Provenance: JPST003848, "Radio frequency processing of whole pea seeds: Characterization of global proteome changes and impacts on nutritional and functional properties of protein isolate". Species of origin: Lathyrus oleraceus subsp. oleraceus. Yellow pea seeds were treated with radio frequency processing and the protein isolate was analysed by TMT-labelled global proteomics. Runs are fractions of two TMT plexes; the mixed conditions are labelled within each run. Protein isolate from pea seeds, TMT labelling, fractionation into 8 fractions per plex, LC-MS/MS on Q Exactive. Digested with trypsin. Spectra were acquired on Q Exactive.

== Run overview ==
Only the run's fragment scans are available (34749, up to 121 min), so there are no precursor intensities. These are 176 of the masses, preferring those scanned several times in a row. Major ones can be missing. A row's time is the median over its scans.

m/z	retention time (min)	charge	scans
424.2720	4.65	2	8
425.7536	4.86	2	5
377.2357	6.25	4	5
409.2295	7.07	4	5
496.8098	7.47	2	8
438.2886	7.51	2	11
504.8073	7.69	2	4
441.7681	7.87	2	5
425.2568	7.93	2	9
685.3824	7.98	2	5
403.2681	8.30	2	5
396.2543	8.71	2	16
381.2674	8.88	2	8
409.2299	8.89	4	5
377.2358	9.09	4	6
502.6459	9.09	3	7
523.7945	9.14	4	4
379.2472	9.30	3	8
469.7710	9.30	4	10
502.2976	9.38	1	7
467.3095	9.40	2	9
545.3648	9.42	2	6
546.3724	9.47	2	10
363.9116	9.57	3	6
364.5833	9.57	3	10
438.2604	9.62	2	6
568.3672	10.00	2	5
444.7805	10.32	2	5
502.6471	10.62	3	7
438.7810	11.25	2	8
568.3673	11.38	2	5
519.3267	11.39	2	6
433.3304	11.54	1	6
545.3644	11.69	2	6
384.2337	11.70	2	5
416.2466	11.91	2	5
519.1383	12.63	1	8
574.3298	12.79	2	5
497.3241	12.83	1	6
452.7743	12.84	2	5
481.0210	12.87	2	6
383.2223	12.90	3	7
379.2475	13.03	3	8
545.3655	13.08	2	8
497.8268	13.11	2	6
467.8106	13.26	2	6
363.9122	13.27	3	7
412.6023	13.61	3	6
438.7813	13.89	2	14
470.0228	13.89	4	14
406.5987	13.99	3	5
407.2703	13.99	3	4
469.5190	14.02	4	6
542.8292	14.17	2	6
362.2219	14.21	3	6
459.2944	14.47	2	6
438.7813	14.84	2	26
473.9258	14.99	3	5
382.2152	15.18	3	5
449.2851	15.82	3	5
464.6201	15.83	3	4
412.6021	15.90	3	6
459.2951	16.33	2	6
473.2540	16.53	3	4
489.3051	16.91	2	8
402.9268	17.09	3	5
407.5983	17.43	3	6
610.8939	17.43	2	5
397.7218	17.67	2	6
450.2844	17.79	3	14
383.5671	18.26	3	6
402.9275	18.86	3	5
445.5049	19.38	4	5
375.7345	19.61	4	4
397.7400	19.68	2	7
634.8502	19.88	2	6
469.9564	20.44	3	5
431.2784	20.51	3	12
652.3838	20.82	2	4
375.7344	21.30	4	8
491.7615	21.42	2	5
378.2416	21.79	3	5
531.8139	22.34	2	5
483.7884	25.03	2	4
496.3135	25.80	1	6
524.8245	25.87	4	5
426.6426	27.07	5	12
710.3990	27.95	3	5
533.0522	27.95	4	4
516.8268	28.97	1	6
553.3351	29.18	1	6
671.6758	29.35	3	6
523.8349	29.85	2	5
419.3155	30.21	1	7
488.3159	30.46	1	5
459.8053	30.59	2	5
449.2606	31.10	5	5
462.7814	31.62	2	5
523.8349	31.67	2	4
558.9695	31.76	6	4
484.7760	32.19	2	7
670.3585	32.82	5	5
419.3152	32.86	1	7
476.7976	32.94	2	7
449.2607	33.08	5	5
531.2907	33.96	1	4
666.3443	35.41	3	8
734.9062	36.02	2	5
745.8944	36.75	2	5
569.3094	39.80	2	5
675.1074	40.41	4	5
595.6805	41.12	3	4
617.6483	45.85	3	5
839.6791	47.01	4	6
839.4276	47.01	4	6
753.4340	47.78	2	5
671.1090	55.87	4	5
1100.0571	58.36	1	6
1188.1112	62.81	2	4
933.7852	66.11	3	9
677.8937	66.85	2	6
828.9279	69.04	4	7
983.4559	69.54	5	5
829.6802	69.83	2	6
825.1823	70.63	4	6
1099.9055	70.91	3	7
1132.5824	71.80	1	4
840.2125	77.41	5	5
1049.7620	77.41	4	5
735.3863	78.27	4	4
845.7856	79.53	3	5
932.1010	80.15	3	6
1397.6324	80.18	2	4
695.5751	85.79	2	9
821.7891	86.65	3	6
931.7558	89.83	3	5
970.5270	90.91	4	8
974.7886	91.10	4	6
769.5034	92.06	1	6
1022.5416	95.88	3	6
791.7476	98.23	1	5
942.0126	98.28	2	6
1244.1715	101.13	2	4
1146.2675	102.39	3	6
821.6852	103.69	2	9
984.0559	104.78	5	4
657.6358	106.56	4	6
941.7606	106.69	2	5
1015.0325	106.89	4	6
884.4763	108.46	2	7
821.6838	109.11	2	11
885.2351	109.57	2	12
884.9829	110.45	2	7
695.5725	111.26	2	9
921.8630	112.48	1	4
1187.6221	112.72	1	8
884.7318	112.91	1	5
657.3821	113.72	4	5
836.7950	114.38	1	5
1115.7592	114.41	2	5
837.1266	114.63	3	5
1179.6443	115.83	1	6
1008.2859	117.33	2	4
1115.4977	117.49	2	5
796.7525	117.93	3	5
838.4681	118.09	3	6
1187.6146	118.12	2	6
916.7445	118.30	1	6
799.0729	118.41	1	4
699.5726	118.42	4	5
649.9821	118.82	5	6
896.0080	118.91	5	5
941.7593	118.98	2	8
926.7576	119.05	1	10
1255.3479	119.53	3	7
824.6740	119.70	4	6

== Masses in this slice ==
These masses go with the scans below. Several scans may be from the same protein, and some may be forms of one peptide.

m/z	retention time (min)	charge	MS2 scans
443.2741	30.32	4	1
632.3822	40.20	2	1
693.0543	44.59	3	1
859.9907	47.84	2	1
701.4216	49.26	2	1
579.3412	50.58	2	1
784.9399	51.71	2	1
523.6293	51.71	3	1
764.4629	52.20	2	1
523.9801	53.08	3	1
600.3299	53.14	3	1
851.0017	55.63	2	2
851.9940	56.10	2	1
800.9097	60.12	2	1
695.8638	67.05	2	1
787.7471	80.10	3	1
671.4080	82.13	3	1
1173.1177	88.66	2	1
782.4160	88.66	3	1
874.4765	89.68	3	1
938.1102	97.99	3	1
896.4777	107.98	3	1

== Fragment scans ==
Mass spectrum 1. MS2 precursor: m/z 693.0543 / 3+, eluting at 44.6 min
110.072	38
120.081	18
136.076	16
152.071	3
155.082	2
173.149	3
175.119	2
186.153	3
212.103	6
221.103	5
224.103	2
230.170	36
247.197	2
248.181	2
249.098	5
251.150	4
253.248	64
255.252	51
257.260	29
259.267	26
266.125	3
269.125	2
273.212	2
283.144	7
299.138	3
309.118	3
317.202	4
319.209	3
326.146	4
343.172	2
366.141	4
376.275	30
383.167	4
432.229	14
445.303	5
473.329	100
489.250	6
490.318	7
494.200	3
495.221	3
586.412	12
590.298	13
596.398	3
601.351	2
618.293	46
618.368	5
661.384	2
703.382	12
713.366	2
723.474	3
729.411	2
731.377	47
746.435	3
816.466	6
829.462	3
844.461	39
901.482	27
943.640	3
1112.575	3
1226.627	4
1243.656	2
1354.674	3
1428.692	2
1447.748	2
Peptide call: (tmt)-SDGELLGPNNQHLPK(tmt)
Match confidence: almost certain, 99%
Assigned peaks: 110.072 [imm. H]; 155.082 [internal-GP]; 212.103 [internal-PN]; 230.170 [tag ion]; 251.150 [internal-HL]; 266.125 [internal-QH]; 269.125 [internal-GPN]; 317.202 [b1]; 326.146 [internal-PNN]; 376.275 [y1]; 383.167 [internal-GPNN]; 432.229 [b2]; 473.329 [y2]; 489.250 [b3]; 586.412 [y3]; 590.298 [a4]; 618.293 [b4]; 703.382 [a5]; 713.366 [b5-H2O]; 723.474 [y4]; 731.377 [b5]; 816.466 [a6]; 844.461 [b6]; 901.482 [b7]; 1112.575 [b9]; 1226.627 [b10]; 1354.674 [b11]

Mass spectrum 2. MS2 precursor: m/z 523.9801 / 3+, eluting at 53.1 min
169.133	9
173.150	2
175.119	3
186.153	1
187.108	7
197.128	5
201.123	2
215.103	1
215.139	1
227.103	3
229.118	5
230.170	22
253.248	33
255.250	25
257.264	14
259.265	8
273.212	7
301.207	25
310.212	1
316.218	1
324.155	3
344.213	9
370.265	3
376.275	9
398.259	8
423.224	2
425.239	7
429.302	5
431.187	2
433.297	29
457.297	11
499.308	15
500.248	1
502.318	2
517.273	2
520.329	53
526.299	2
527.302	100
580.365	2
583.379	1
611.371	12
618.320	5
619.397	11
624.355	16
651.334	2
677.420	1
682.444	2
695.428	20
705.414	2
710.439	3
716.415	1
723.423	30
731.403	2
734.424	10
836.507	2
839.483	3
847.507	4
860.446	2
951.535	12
Peptide call: (tmt)-APEPVLDVSGK(tmt)
Match confidence: almost certain, 99%
Assigned peaks: 169.133 [internal-PV-CO]; 187.108 [internal-VS]; 197.128 [internal-PV]; 201.123 [internal-LD-CO]; 215.103 [internal-DV]; 227.103 [internal-PE]; 229.118 [internal-LD]; 230.170 [tag ion]; 273.212 [a1]; 301.207 [b1]; 310.212 [internal-PVL]; 324.155 [internal-PEP]; 370.265 [a2]; 376.275 [y1]; 398.259 [b2]; 423.224 [internal-PEPV]; 425.239 [internal-PVLD]; 433.297 [y2]; 499.308 [a3]; 502.318 [y3-H2O]; 520.329 [y3]; 527.302 [b3]; 619.397 [y4]; 624.355 [b4]; 651.334 [internal-PEPVLD]; 695.428 [a5]; 705.414 [b5-H2O]; 716.415 [y5-H2O]; 723.423 [b5]; 734.424 [y5]; 836.507 [b6]; 847.507 [y6]; 951.535 [b7]

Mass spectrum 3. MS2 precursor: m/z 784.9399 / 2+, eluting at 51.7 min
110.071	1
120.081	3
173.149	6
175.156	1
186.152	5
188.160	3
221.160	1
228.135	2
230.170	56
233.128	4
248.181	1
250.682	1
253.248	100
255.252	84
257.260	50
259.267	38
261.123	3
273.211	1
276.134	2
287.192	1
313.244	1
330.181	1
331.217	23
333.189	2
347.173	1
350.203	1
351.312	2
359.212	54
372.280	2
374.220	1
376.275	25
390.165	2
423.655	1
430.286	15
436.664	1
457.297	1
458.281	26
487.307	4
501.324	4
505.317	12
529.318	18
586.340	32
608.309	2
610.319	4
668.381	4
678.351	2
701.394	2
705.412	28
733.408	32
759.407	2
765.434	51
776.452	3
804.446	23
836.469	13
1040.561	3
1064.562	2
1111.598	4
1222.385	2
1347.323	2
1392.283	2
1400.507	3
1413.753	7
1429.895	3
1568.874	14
Peptide call: (tmt)-EVAGFAPYEK(tmt)
Match confidence: almost certain, 99%
Assigned peaks: 120.081 [imm. F]; 228.135 [internal-VAG]; 230.170 [tag ion]; 233.128 [internal-PY-CO]; 261.123 [internal-PY]; 276.134 [internal-AGF]; 331.217 [a1]; 347.173 [internal-AGFA]; 359.212 [b1]; 376.275 [y1]; 390.165 [internal-PYE]; 430.286 [a2]; 458.281 [b2]; 487.307 [y2-H2O]; 501.324 [a3]; 505.317 [y2]; 529.318 [b3]; 586.340 [b4]; 668.381 [y3]; 705.412 [a5]; 733.408 [b5]; 765.434 [y4]; 776.452 [a6]; 804.446 [b6]; 836.469 [y5]; 1040.561 [y7]; 1064.562 [b8]; 1111.598 [y8]; 1568.874 [prec]

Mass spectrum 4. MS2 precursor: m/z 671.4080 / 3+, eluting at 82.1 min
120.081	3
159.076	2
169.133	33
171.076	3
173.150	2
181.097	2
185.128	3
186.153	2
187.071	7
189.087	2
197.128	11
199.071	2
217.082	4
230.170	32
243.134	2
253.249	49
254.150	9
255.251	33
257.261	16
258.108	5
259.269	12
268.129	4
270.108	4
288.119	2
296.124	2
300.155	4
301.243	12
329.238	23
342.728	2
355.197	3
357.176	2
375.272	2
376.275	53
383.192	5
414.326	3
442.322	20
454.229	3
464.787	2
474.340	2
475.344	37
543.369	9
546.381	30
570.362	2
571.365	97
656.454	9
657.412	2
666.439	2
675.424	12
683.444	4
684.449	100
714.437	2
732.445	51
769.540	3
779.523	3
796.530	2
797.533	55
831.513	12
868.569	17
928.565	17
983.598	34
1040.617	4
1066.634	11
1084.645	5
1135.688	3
Peptide call: (tmt)-VIEILADTPVGEAVK(tmt)
Match confidence: almost certain, 99%
Assigned peaks: 159.076 [internal-AD-CO]; 169.133 [internal-PV-CO]; 185.128 [internal-LA]; 187.071 [internal-AD]; 189.087 [internal-DT-CO]; 197.128 [internal-PV]; 199.071 [internal-DT-H2O]; 217.082 [internal-DT]; 230.170 [tag ion]; 243.134 [internal-IE]; 254.150 [internal-PVG]; 258.108 [internal-GEA]; 270.108 [internal-ADT-H2O]; 288.119 [internal-ADT]; 300.155 [internal-LAD]; 301.243 [a1]; 329.238 [b1]; 355.197 [internal-TPVG]; 357.176 [internal-VGEA]; 376.275 [y1]; 383.192 [internal-PVGE]; 414.326 [a2]; 442.322 [b2]; 454.229 [internal-PVGEA]; 464.787 [y7++]; 475.344 [y2]; 543.369 [a3]; 546.381 [y3]; 571.365 [b3]; 656.454 [a4]; 657.412 [y4-H2O]; 666.439 [b4-H2O]; 675.424 [y4]; 684.449 [b4]; 714.437 [y5-H2O]; 732.445 [y5]; 769.540 [a5]; 779.523 [b5-H2O]; 797.533 [b5]; 831.513 [y6]; 868.569 [b6]; 928.565 [y7]; 983.598 [b7]; 1066.634 [b8-H2O]; 1084.645 [b8]

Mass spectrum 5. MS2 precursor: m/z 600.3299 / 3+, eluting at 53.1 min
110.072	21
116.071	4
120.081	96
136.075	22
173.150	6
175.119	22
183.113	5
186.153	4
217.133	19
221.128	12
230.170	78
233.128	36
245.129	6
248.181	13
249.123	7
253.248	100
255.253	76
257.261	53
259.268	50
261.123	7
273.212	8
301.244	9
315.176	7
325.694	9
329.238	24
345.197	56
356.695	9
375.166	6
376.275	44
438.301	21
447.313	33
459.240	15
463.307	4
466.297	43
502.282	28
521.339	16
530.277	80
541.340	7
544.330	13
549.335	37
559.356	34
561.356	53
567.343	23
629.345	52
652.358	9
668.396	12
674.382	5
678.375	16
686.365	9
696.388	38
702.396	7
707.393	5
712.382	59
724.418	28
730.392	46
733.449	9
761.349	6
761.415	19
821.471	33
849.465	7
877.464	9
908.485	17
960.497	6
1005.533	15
Peptide call: (tmt)-N(deam)GGAVTFTPYNAK(tmt)
Match confidence: almost certain, 99%
Assigned peaks: 120.081 [imm. F]; 136.075 [imm. Y]; 221.128 [internal-TF-CO]; 230.170 [tag ion]; 233.128 [internal-PY-CO]; 249.123 [internal-TF]; 261.123 [internal-PY]; 345.197 [b1]; 375.166 [internal-PYN]; 376.275 [y1]; 447.313 [y2]; 459.240 [b3]; 502.282 [a4]; 530.277 [b4]; 544.330 [y3-NH3]; 561.356 [y3]; 629.345 [b5]; 702.396 [a6]; 707.393 [y4-NH3]; 712.382 [b6-H2O]; 724.418 [y4]; 730.392 [b6]; 821.471 [y5]; 849.465 [a7]; 877.464 [b7]; 960.497 [b8-H2O]

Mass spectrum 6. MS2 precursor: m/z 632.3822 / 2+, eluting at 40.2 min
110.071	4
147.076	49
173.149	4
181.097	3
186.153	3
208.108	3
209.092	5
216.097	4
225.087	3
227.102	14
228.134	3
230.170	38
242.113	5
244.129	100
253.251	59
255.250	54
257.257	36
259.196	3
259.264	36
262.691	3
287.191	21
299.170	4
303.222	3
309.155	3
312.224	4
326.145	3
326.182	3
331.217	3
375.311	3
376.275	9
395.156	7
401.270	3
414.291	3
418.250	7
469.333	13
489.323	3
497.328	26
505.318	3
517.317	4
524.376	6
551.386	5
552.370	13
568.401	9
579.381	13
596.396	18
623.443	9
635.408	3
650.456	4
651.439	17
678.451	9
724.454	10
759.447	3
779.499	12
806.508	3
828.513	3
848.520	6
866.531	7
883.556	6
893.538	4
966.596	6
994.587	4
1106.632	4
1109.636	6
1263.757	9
Peptide call: (tmt)-TSVLEEK(tmt)
Match confidence: highly likely, 90%
Assigned peaks: 230.170 [tag ion]; 303.222 [a1]; 331.217 [b1]; 376.275 [y1]; 418.250 [b2]; 489.323 [a3]; 505.318 [y2]; 517.317 [b3]; 759.447 [b5]; 1263.757 [prec]

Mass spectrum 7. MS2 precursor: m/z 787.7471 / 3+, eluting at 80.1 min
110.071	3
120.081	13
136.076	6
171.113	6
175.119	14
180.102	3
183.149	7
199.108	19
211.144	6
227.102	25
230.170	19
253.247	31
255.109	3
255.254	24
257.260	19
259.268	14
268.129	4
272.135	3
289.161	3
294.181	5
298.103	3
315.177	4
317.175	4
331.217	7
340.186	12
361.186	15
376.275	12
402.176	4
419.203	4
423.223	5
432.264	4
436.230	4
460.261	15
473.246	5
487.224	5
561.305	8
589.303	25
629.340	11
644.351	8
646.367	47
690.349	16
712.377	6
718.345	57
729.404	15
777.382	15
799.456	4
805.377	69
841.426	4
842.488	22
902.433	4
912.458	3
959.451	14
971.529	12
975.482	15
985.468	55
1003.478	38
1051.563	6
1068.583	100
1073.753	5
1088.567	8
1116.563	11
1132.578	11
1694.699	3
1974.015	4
Peptide call: (tmt)-TEEESPTLLPELM(ox)PLFNR
Match confidence: almost certain, 99%
Assigned peaks: 120.081 [imm. F]; 171.113 [internal-PT-CO]; 175.119 [y1]; 183.149 [internal-LP-CO]; 199.108 [internal-PT]; 211.144 [internal-LP]; 227.102 [internal-PE]; 230.170 [tag ion]; 272.135 [y2-NH3]; 289.161 [y2]; 315.177 [y5-NH3++]; 331.217 [b1]; 340.186 [internal-LPE]; 419.203 [y3-NH3]; 432.264 [a2]; 436.230 [y3]; 460.261 [b2]; 487.224 [internal-PELM(ox)]; 561.305 [a3]; 589.303 [b3]; 629.340 [y5-NH3]; 646.367 [y5]; 690.349 [a4]; 718.345 [b4]; 729.404 [y6-CH4SO]; 777.382 [a5]; 805.377 [b5]; 842.488 [y7-CH4SO]; 902.433 [b6]; 971.529 [y8-CH4SO]; 975.482 [a7]; 985.468 [b7-H2O]; 1003.478 [b7]; 1068.583 [y9-CH4SO]; 1088.567 [a8]; 1116.563 [b8]; 1132.578 [y9]

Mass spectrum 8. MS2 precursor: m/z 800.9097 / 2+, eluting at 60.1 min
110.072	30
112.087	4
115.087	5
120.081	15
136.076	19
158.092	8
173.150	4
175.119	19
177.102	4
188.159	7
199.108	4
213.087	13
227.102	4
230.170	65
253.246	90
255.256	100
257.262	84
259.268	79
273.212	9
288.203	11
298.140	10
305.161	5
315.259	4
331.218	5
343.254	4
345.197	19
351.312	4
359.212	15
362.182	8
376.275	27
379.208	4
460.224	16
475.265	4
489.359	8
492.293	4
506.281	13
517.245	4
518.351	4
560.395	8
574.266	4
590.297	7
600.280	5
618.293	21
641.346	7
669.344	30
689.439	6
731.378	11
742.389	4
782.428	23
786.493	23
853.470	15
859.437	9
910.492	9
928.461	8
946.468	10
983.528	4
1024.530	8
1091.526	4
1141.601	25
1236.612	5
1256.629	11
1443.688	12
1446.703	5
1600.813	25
Peptide call: (tmt)-DDGTLQSYIGFR
Match confidence: almost certain, 99%
Assigned peaks: 112.087 [imm. R-NH3]; 120.081 [imm. F]; 136.076 [imm. Y]; 158.092 [y1-NH3]; 175.119 [y1]; 230.170 [tag ion]; 305.161 [y2-NH3]; 345.197 [b1]; 362.182 [y3-NH3]; 379.208 [y3]; 460.224 [b2]; 475.265 [y4-NH3]; 492.293 [y4]; 517.245 [b3]; 590.297 [a4]; 600.280 [b4-H2O]; 618.293 [b4]; 731.378 [b5]; 742.389 [y6]; 859.437 [b6]; 928.461 [b7-H2O]; 946.468 [b7]; 983.528 [y8]; 1091.526 [b8-H2O]; 1141.601 [y10]; 1256.629 [y11]; 1600.813 [prec]

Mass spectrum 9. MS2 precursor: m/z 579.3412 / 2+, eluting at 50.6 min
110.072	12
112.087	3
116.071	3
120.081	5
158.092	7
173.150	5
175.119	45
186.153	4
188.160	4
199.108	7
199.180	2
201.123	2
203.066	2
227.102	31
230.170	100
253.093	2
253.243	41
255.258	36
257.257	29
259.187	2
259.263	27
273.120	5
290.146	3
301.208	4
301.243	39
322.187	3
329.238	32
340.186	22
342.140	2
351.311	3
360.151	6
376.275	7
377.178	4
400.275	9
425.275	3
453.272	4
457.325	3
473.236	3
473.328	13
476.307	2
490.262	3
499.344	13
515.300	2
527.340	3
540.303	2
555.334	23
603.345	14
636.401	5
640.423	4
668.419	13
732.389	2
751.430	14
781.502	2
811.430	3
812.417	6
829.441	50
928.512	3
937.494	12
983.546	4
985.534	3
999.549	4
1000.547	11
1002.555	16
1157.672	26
Peptide call: (tmt)-VPEILSDR
Match confidence: almost certain, 99%
Assigned peaks: 112.087 [imm. R-NH3]; 158.092 [y1-NH3]; 175.119 [y1]; 230.170 [tag ion]; 273.120 [y2-NH3]; 290.146 [y2]; 301.243 [a1]; 329.238 [b1]; 340.186 [internal-PEI]; 360.151 [y3-NH3]; 377.178 [y3]; 453.272 [internal-PEIL]; 473.236 [y4-NH3]; 490.262 [y4]; 527.340 [a3]; 540.303 [internal-PEILS]; 555.334 [b3]; 603.345 [y5]; 640.423 [a4]; 668.419 [b4]; 732.389 [y6]; 781.502 [b5]; 811.430 [y7-H2O]; 812.417 [y7-NH3]; 829.441 [y7]; 1157.672 [prec]
Probable second peptide in the scan: (tmt)-AVVHDADLIVPK(tmt) [z=3] - 376.275 [y1]; 400.275 [b2]; 473.328 [y2]; 499.344 [b3]; 636.401 [b4]; 751.430 [b5]; 937.494 [b7]

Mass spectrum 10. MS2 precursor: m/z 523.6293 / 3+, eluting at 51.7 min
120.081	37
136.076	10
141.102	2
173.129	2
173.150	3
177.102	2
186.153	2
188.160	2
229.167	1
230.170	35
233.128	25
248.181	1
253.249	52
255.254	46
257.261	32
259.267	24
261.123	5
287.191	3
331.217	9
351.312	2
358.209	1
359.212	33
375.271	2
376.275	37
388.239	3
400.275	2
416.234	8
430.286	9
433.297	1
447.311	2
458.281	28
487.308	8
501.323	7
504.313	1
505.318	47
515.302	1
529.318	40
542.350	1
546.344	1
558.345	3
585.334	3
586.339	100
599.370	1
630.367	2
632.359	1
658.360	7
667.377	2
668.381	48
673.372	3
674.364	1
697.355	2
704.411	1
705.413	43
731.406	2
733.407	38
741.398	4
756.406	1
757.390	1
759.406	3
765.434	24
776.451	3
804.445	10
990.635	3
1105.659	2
The same neutral mass as scan 3, in a different charge state and at about the same time. The peaks in common include that scan's b3, b4, b5, b6, y1, y2, y3 and y4.
Peptide call: (tmt)-EVAGFAPYEK(tmt)
Match confidence: almost certain, 99%
Assigned peaks: 120.081 [imm. F]; 136.076 [imm. Y]; 230.170 [tag ion]; 233.128 [internal-PY-CO]; 261.123 [internal-PY]; 331.217 [a1]; 359.212 [b1]; 376.275 [y1]; 430.286 [a2]; 458.281 [b2]; 487.308 [y2-H2O]; 501.323 [a3]; 505.318 [y2]; 529.318 [b3]; 558.345 [a4]; 586.339 [b4]; 668.381 [y3]; 705.413 [a5]; 733.407 [b5]; 765.434 [y4]; 776.451 [a6]; 804.445 [b6]

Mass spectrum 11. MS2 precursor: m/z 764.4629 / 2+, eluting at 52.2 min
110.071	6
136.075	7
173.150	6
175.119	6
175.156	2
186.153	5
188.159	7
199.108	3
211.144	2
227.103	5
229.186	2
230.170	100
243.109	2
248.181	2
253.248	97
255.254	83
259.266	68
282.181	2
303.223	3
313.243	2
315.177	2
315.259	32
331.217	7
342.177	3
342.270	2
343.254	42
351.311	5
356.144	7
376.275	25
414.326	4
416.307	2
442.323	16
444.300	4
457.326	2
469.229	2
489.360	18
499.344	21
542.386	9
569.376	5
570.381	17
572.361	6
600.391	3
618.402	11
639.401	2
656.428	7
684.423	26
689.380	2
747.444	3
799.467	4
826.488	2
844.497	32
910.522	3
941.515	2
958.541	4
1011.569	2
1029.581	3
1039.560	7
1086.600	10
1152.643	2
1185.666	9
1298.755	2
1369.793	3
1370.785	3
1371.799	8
Peptide call: (tmt)-IVGANPEELK(tmt)
Match confidence: almost certain, 99%
Assigned peaks: 230.170 [tag ion]; 243.109 [internal-GAN]; 315.259 [a1]; 342.177 [internal-VGAN]; 343.254 [b1]; 356.144 [internal-PEE]; 376.275 [y1]; 414.326 [a2]; 442.323 [b2]; 469.229 [internal-PEEL]; 489.360 [y2]; 499.344 [b3]; 542.386 [a4]; 570.381 [b4]; 600.391 [y3-H2O]; 618.402 [y3]; 656.428 [a5]; 684.423 [b5]; 747.444 [y4]; 826.488 [y5-H2O]; 844.497 [y5]; 910.522 [b7]; 941.515 [y6-NH3]; 958.541 [y6]; 1011.569 [y7-H2O]; 1029.581 [y7]; 1039.560 [b8]; 1086.600 [y8]; 1152.643 [b9]; 1185.666 [y9]

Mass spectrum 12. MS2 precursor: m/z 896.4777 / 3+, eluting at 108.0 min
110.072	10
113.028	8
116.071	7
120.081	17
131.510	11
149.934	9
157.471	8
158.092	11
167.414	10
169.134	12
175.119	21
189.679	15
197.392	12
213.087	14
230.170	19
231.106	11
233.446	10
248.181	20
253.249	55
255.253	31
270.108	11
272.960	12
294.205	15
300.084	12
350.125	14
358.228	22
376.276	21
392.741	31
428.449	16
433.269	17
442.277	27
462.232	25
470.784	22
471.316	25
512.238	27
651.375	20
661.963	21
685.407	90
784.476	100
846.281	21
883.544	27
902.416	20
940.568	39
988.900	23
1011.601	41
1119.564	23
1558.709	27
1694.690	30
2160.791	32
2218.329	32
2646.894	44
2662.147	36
Peptide call: (tmt)-QIVDVVGAMLQIAEAESLEEGTR
Match confidence: highly likely, 90%
Assigned peaks: 158.092 [y1-NH3]; 175.119 [y1]; 230.170 [tag ion]; 358.228 [b1]; 462.232 [y4]; 471.316 [b2]; 685.407 [b4]; 784.476 [b5]; 883.544 [b6]; 902.416 [y8-H2O]; 940.568 [b7]; 1011.601 [b8]

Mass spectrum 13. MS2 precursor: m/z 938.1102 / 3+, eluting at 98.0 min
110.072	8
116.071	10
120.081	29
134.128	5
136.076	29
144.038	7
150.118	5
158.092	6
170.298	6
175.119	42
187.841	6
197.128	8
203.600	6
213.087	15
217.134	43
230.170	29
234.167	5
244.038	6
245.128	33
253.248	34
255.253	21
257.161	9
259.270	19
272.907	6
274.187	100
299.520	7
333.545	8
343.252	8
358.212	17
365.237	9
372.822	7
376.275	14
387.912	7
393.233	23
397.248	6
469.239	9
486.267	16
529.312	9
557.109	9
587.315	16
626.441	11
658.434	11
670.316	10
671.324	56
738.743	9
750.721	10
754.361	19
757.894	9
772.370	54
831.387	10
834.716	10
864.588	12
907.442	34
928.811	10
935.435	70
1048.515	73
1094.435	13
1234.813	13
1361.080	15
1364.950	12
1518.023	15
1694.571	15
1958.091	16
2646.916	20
Peptide call: [+229.1629]-YYDTYLPFLLEAC[+45.9877]NDETPDVR
Match confidence: highly likely, 90%
Assigned peaks: 120.081 [imm. F]; 136.076 [imm. Y]; 158.092 [y1-NH3]; 175.119 [y1]; 213.087 [internal-PD]; 217.134 [internal-PF-CO]; 230.170 [tag ion]; 245.128 [internal-PF]; 257.161 [y2-NH3]; 274.187 [y2]; 358.212 [internal-LPF]; 365.237 [a1]; 393.233 [b1]; 469.239 [y4-NH3]; 486.267 [y4]; 587.315 [y5]; 671.324 [b3]; 754.361 [b4-H2O]; 772.370 [b4]; 831.387 [y7]; 907.442 [a5]; 935.435 [b5]; 1048.515 [b6]

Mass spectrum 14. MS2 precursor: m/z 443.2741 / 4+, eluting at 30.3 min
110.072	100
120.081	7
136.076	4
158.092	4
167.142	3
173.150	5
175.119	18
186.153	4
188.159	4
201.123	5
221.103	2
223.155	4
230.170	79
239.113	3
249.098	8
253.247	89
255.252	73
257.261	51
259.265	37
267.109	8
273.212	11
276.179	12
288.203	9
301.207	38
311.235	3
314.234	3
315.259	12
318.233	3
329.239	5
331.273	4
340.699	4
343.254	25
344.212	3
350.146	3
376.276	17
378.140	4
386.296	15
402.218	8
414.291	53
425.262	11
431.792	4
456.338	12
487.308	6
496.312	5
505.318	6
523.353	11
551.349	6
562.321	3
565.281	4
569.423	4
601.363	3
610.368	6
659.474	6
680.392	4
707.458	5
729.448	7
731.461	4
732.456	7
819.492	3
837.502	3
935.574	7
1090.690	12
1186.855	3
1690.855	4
Peptide call: (tmt)-AIHEVEK(tmt)EK(tmt)
Match confidence: almost certain, 99%
Assigned peaks: 110.072 [imm. H]; 230.170 [tag ion]; 273.212 [a1]; 276.179 [b3++]; 301.207 [b1]; 340.699 [b4++]; 376.276 [y1]; 386.296 [a2]; 414.291 [b2]; 431.792 [y3++]; 487.308 [y2-H2O]; 496.312 [y4++]; 505.318 [y2]; 523.353 [a3]; 551.349 [b3]; 601.363 [y6-H2O++]; 610.368 [y6++]; 680.392 [b4]; 1090.690 [y5]

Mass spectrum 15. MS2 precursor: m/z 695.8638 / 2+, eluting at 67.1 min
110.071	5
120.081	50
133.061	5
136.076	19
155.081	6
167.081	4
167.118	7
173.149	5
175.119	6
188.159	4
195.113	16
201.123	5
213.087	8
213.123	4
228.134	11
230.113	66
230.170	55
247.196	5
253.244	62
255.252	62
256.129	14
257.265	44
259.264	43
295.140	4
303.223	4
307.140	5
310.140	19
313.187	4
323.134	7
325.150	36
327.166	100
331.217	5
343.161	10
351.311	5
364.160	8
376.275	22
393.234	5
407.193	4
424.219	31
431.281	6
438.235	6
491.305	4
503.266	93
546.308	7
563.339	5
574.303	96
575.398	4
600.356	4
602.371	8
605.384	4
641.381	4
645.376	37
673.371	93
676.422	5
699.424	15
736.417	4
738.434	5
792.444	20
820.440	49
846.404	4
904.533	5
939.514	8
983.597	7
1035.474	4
Peptide call: (tmt)-TGDAVFFPPPN
Match confidence: almost certain, 99%
Assigned peaks: 120.081 [imm. F]; 133.061 [y1]; 167.118 [internal-PP-CO]; 195.113 [internal-PP]; 213.087 [y2-NH3]; 230.113 [y2]; 230.170 [tag ion]; 303.223 [a1]; 310.140 [y3-NH3]; 327.166 [y3]; 331.217 [b1]; 343.161 [internal-GDAV]; 407.193 [y4-NH3]; 424.219 [y4]; 503.266 [b3]; 546.308 [a4]; 574.303 [b4]; 645.376 [a5]; 673.371 [b5]; 792.444 [a6]; 820.440 [b6]

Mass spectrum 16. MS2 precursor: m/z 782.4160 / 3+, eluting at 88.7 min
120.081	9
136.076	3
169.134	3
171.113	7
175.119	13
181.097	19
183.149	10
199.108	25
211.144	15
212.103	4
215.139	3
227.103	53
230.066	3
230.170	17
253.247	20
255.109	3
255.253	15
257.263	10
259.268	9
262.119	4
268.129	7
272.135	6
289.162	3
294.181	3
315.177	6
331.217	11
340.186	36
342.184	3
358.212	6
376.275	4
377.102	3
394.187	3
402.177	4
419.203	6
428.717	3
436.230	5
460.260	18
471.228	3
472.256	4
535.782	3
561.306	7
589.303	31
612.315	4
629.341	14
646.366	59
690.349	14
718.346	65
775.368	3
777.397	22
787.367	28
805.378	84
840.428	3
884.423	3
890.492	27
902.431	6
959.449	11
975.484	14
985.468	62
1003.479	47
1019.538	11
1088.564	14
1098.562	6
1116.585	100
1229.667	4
Against scan 7, the neutral mass is about 15.99 Da lighter. Recurring here: that scan's b4, b5, b6, b7, y1, y2, y3 and y5. Moved by the same mass: scan 7's y9 to 1116.585.
Peptide call: (tmt)-TEEESPTLLPELMPLFNR
Match confidence: almost certain, 99%
Assigned peaks: 120.081 [imm. F]; 171.113 [internal-PT-CO]; 175.119 [y1]; 181.097 [internal-PT-H2O]; 183.149 [internal-LP-CO]; 199.108 [internal-PT]; 211.144 [internal-LP]; 215.139 [internal-TL]; 227.103 [internal-PE]; 230.170 [tag ion]; 262.119 [internal-FN]; 272.135 [y2-NH3]; 289.162 [y2]; 315.177 [y5-NH3++]; 331.217 [b1]; 340.186 [internal-LPE]; 342.184 [internal-LMP]; 358.212 [internal-PLF]; 419.203 [y3-NH3]; 436.230 [y3]; 460.260 [b2]; 471.228 [internal-PELM]; 472.256 [internal-PLFN]; 561.306 [a3]; 589.303 [b3]; 629.341 [y5-NH3]; 646.366 [y5]; 690.349 [a4]; 718.346 [b4]; 787.367 [b5-H2O]; 805.378 [b5]; 884.423 [b6-H2O]; 890.492 [y7]; 902.431 [b6]; 975.484 [a7]; 985.468 [b7-H2O]; 1003.479 [b7]; 1019.538 [y8]; 1116.585 [y9]

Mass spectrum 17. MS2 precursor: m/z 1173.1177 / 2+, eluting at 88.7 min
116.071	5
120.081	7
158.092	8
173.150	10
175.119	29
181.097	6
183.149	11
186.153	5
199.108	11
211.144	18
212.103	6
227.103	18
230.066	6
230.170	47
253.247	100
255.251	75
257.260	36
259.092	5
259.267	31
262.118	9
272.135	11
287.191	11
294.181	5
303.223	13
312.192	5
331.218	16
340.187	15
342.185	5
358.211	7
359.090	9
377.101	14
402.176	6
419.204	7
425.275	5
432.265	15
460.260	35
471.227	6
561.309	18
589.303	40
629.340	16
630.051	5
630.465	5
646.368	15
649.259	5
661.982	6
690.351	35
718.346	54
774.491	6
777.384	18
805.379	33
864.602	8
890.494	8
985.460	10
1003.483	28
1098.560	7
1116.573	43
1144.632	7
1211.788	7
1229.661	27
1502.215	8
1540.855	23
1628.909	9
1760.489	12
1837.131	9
The same neutral mass as scan 16, in a different charge state and at about the same time. Shared peaks include scan 16's b2, b3, b4, b5, b7, y1, y5 and y7.
Peptide call: (tmt)-TEEESPTLLPELMPLFNR
Match confidence: almost certain, 98%
Assigned peaks: 120.081 [imm. F]; 158.092 [y1-NH3]; 175.119 [y1]; 181.097 [internal-PT-H2O]; 183.149 [internal-LP-CO]; 199.108 [internal-PT]; 211.144 [internal-LP]; 227.103 [internal-PE]; 230.170 [tag ion]; 259.092 [internal-EE]; 262.118 [internal-FN]; 272.135 [y2-NH3]; 294.181 [internal-PTL-H2O]; 303.223 [a1]; 312.192 [internal-PTL]; 331.218 [b1]; 340.187 [internal-LPE]; 342.185 [internal-LMP]; 358.211 [internal-PLF]; 419.204 [y3-NH3]; 425.275 [internal-PTLL]; 432.265 [a2]; 460.260 [b2]; 471.227 [internal-PELM]; 561.309 [a3]; 589.303 [b3]; 629.340 [y5-NH3]; 646.368 [y5]; 690.351 [a4]; 718.346 [b4]; 777.384 [a5]; 805.379 [b5]; 890.494 [y7]; 985.460 [b7-H2O]; 1003.483 [b7]; 1098.560 [b8-H2O]; 1116.573 [b8]; 1540.855 [y13]

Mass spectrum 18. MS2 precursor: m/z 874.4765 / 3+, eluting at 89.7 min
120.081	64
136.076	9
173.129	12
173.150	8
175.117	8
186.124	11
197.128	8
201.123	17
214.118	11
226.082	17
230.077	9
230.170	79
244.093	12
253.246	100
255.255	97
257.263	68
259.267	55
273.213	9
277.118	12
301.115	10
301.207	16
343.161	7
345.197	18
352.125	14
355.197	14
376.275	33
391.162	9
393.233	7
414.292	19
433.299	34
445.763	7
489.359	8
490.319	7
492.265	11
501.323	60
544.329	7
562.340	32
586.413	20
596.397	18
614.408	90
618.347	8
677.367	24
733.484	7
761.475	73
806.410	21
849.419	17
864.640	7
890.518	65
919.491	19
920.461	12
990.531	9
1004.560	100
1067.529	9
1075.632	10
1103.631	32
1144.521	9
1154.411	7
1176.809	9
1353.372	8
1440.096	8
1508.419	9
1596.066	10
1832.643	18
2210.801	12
Peptide call: (tmt)-AISLFENVVSLNDAIEDEGK(tmt)
Match confidence: almost certain, 99%
Assigned peaks: 120.081 [imm. F]; 173.129 [internal-IS-CO]; 186.124 [internal-NV-CO]; 201.123 [internal-IS]; 214.118 [internal-NV]; 226.082 [internal-EN-H2O]; 230.077 [internal-ND]; 230.170 [tag ion]; 244.093 [internal-EN]; 273.213 [a1]; 277.118 [internal-FE]; 301.115 [internal-NDA]; 301.207 [b1]; 343.161 [internal-ENV]; 376.275 [y1]; 391.162 [internal-FEN]; 414.292 [b2]; 433.299 [y2]; 501.323 [b3]; 544.329 [y3-H2O]; 562.340 [y3]; 586.413 [a4]; 596.397 [b4-H2O]; 614.408 [b4]; 677.367 [y4]; 733.484 [a5]; 761.475 [b5]; 806.410 [y5]; 890.518 [b6]; 919.491 [y6]; 990.531 [y7]; 1004.560 [b7]; 1075.632 [a8]; 1103.631 [b8]

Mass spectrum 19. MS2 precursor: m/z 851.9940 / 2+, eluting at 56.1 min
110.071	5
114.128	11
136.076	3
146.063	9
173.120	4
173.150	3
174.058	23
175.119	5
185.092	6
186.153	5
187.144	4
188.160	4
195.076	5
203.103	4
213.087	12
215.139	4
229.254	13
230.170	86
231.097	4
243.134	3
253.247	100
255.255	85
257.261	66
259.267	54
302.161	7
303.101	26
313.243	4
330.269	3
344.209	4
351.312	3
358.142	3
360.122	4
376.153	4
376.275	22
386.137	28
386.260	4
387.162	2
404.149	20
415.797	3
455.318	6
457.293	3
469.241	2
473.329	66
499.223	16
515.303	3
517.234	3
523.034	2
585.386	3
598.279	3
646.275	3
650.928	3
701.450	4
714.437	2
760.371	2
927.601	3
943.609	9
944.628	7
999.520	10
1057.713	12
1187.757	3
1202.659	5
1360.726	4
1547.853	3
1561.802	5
Peptide call: (ac)-METIELNK(tmt)PK(tmt)
Match confidence: almost certain, 99%
Assigned peaks: 146.063 [a1]; 174.058 [b1]; 230.170 [tag ion]; 303.101 [b2]; 376.153 [a3]; 376.275 [y1]; 386.137 [b3-H2O]; 404.149 [b3]; 455.318 [y2-H2O]; 473.329 [y2]; 499.223 [b4-H2O]; 517.234 [b4]; 646.275 [b5]; 714.437 [internal-ELNK(tmt)]; 927.601 [y4-NH3]; 944.628 [y4]; 1057.713 [y5]

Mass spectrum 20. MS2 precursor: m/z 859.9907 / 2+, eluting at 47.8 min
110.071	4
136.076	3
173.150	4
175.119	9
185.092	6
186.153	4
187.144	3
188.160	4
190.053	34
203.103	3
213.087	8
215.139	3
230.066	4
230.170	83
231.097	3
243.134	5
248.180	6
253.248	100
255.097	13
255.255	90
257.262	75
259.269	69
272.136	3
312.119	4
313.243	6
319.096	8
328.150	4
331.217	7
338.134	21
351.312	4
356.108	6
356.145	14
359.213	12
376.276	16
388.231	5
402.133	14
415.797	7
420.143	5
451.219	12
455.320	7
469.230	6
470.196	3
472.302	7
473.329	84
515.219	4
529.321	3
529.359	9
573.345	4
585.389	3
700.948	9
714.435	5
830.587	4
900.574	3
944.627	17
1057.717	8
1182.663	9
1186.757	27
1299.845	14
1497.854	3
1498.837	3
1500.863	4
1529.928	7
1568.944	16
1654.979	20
Relative to scan 19, the neutral mass is about 15.99 Da heavier. Recurring here: scan 19's y1, y2, y4 and y5. Moved by the same mass: scan 19's b1 to 190.053, b2 to 319.096, b3 to 420.143.
Peptide call: (ac)-M(ox)ETIELNK(tmt)PK(tmt)
Match confidence: almost certain, 99%
Assigned peaks: 190.053 [b1]; 230.170 [tag ion]; 255.097 [b2-CH4SO]; 319.096 [b2]; 356.145 [b3-CH4SO]; 376.276 [y1]; 402.133 [b3-H2O]; 420.143 [b3]; 455.320 [y2-H2O]; 469.230 [b4-CH4SO]; 473.329 [y2]; 515.219 [b4-H2O]; 529.359 [y5++]; 585.389 [internal-LNK(tmt)]; 700.948 [y8++]; 714.435 [internal-ELNK(tmt)]; 830.587 [y3]; 944.627 [y4]; 1057.717 [y5]; 1182.663 [b8-CH4SO]; 1186.757 [y6]; 1299.845 [y7]; 1529.928 [y9]

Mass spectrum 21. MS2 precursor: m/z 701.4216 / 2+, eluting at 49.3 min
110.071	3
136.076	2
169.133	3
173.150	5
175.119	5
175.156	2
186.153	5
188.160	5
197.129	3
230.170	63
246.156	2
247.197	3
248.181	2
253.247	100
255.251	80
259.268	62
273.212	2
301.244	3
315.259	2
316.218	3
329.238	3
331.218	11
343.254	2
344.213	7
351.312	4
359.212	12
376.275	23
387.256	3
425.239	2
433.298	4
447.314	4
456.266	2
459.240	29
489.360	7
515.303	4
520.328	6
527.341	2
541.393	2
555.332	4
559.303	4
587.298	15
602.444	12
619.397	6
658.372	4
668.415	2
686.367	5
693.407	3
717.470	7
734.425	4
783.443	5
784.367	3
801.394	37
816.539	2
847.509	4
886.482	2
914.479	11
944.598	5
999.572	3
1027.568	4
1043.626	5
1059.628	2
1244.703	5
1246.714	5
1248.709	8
Against scan 2, this peptide measures about 168.09 Da lighter. The peaks in common include that scan's y1, y2, y3, y4, y5 and y6. Moved by the same mass: that scan's b3 to 359.212 (b1 here), b4 to 456.266 (b2 here), b5 to 555.332 (b3 here), b6 to 668.415 (b4 here), b7 to 783.443 (b5 here).
Peptide call: (tmt)-EPVLDVSGK(tmt)
Match confidence: highly likely, 90%
Assigned peaks: 230.170 [tag ion]; 331.218 [a1]; 359.212 [b1]; 376.275 [y1]; 433.298 [y2]; 456.266 [b2]; 520.328 [y3]; 527.341 [a3]; 555.332 [b3]; 619.397 [y4]; 668.415 [b4]; 734.425 [y5]; 783.443 [b5]; 847.509 [y6]; 1043.626 [y8]

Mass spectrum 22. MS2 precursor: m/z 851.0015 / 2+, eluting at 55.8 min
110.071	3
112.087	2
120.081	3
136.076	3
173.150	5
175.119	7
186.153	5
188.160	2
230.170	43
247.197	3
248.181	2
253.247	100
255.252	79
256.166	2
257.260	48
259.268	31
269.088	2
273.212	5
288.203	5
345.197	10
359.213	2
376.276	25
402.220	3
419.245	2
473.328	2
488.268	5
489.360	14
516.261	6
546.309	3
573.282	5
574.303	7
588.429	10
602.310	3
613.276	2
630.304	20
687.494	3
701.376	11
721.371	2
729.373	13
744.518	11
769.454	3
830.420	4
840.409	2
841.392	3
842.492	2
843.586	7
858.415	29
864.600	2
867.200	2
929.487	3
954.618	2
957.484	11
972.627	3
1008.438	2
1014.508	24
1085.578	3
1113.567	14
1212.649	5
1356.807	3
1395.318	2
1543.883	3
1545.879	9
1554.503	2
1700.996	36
Peptide call: (tmt)-DGNGGVEVGVVLK(tmt)
Match confidence: almost certain, 99%
Assigned peaks: 230.170 [tag ion]; 256.166 [internal-VGV]; 345.197 [b1]; 376.276 [y1]; 402.220 [b2]; 488.268 [a3]; 489.360 [y2]; 516.261 [b3]; 573.282 [b4]; 588.429 [y3]; 602.310 [a5]; 613.276 [b5-NH3]; 630.304 [b5]; 687.494 [y4]; 701.376 [a6]; 729.373 [b6]; 744.518 [y5]; 830.420 [a7]; 840.409 [b7-H2O]; 841.392 [b7-NH3]; 842.492 [prec-NH3++]; 843.586 [y6]; 858.415 [b7]; 929.487 [a8]; 954.618 [y7-H2O]; 957.484 [b8]; 972.627 [y7]; 1014.508 [b9]; 1085.578 [a10]; 1113.567 [b10]; 1212.649 [b11]; 1356.807 [y12]; 1700.996 [prec]

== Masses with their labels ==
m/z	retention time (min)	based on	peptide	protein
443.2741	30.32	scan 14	(tmt)-AIHEVEK(tmt)EK(tmt)	Uncharacterized protein (A0A9D4Y434)
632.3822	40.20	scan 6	(tmt)-TSVLEEK(tmt)	Uncharacterized protein (A0A9D4VKG7)
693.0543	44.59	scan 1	(tmt)-SDGELLGPNNQHLPK(tmt)	Uncharacterized protein (A0A9D4VKG7)
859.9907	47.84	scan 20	(ac)-M(ox)ETIELNK(tmt)PK(tmt)	Thioredoxin-like protein cxxs1 (A0A9D5H0M8)
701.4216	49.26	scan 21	(tmt)-EPVLDVSGK(tmt)	Uncharacterized protein (A0A9D5BK51)
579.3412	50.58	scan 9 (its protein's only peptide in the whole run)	(tmt)-VPEILSDR	NAD(P)H dehydrogenase (quinone) (A0A9D4YAC3) (rests on one peptide)
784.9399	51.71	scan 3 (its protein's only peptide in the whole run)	(tmt)-EVAGFAPYEK(tmt)	60S ribosomal protein L36 (A0A9D5A9M6) (rests on one peptide)
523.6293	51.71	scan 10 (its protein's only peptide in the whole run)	(tmt)-EVAGFAPYEK(tmt)	60S ribosomal protein L36 (A0A9D5A9M6) (rests on one peptide)
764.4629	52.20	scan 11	(tmt)-IVGANPEELK(tmt)	Thioredoxin-like protein cxxs1 (A0A9D5H0M8)
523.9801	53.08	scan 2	(tmt)-APEPVLDVSGK(tmt)	Uncharacterized protein (A0A9D5BK51)
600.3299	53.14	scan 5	(tmt)-N(deam)GGAVTFTPYNAK(tmt)	Uncharacterized protein (A0A9D5BK51)
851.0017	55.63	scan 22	(tmt)-DGNGGVEVGVVLK(tmt)	Uncharacterized protein (A0A9D4Y434)
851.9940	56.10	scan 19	(ac)-METIELNK(tmt)PK(tmt)	Thioredoxin-like protein cxxs1 (A0A9D5H0M8)
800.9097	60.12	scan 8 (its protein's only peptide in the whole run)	(tmt)-DDGTLQSYIGFR	Glutamate dehydrogenase (A0A9D4XVG4) (rests on one peptide)
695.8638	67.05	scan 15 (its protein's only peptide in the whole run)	(tmt)-TGDAVFFPPPN	Cupin type-1 domain-containing protein (A0A9D5A2S6) (rests on one peptide)
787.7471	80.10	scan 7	(tmt)-TEEESPTLLPELM(ox)PLFNR	Uncharacterized protein (A0A9D4Y434)
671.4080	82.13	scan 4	(tmt)-VIEILADTPVGEAVK(tmt)	SNF1- protein kinase regulatory subunit gamma-1-like (A0A9D5BC72)
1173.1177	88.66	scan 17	(tmt)-TEEESPTLLPELMPLFNR	Uncharacterized protein (A0A9D4Y434)
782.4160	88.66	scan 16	(tmt)-TEEESPTLLPELMPLFNR	Uncharacterized protein (A0A9D4Y434)
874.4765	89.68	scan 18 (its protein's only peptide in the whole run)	(tmt)-AISLFENVVSLNDAIEDEGK(tmt)	Damage-control phosphatase ARMT1-like metal-binding domain-containing protein (A0A9D4WA49) (rests on one peptide)
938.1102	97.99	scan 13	[+229.1629]-YYDTYLPFLLEAC[+45.9877]NDETPDVR	Uncharacterized protein (A0A9D4VKG7)
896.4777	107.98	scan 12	(tmt)-QIVDVVGAMLQIAEAESLEEGTR	Uncharacterized protein (A0A9D4VKG7)

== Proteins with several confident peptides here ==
- Scans 1, 6, 12 and 13: 4 peptides of Uncharacterized protein (KIW84_071839, A0A9D4VKG7). These scans cover residues 270-292, 683-689, 921-941 and 1042-1056 of its 1117 residues.
- Scans 2, 5 and 21: 3 peptides of Uncharacterized protein (KIW84_013360, A0A9D5BK51). These scans cover residues 22-32 and 81-93 of its 205 residues.
- Scans 7, 14, 16, 17 and 22: 3 peptides of Uncharacterized protein (KIW84_036123, A0A9D4Y434). These scans cover residues 195-212, 313-321 and 441-453 of its 471 residues.
- Scans 11, 19 and 20: 2 peptides of Thioredoxin-like protein cxxs1 (KIW84_015597, A0A9D5H0M8). These scans cover residues 1-10 and 102-111 of its 126 residues.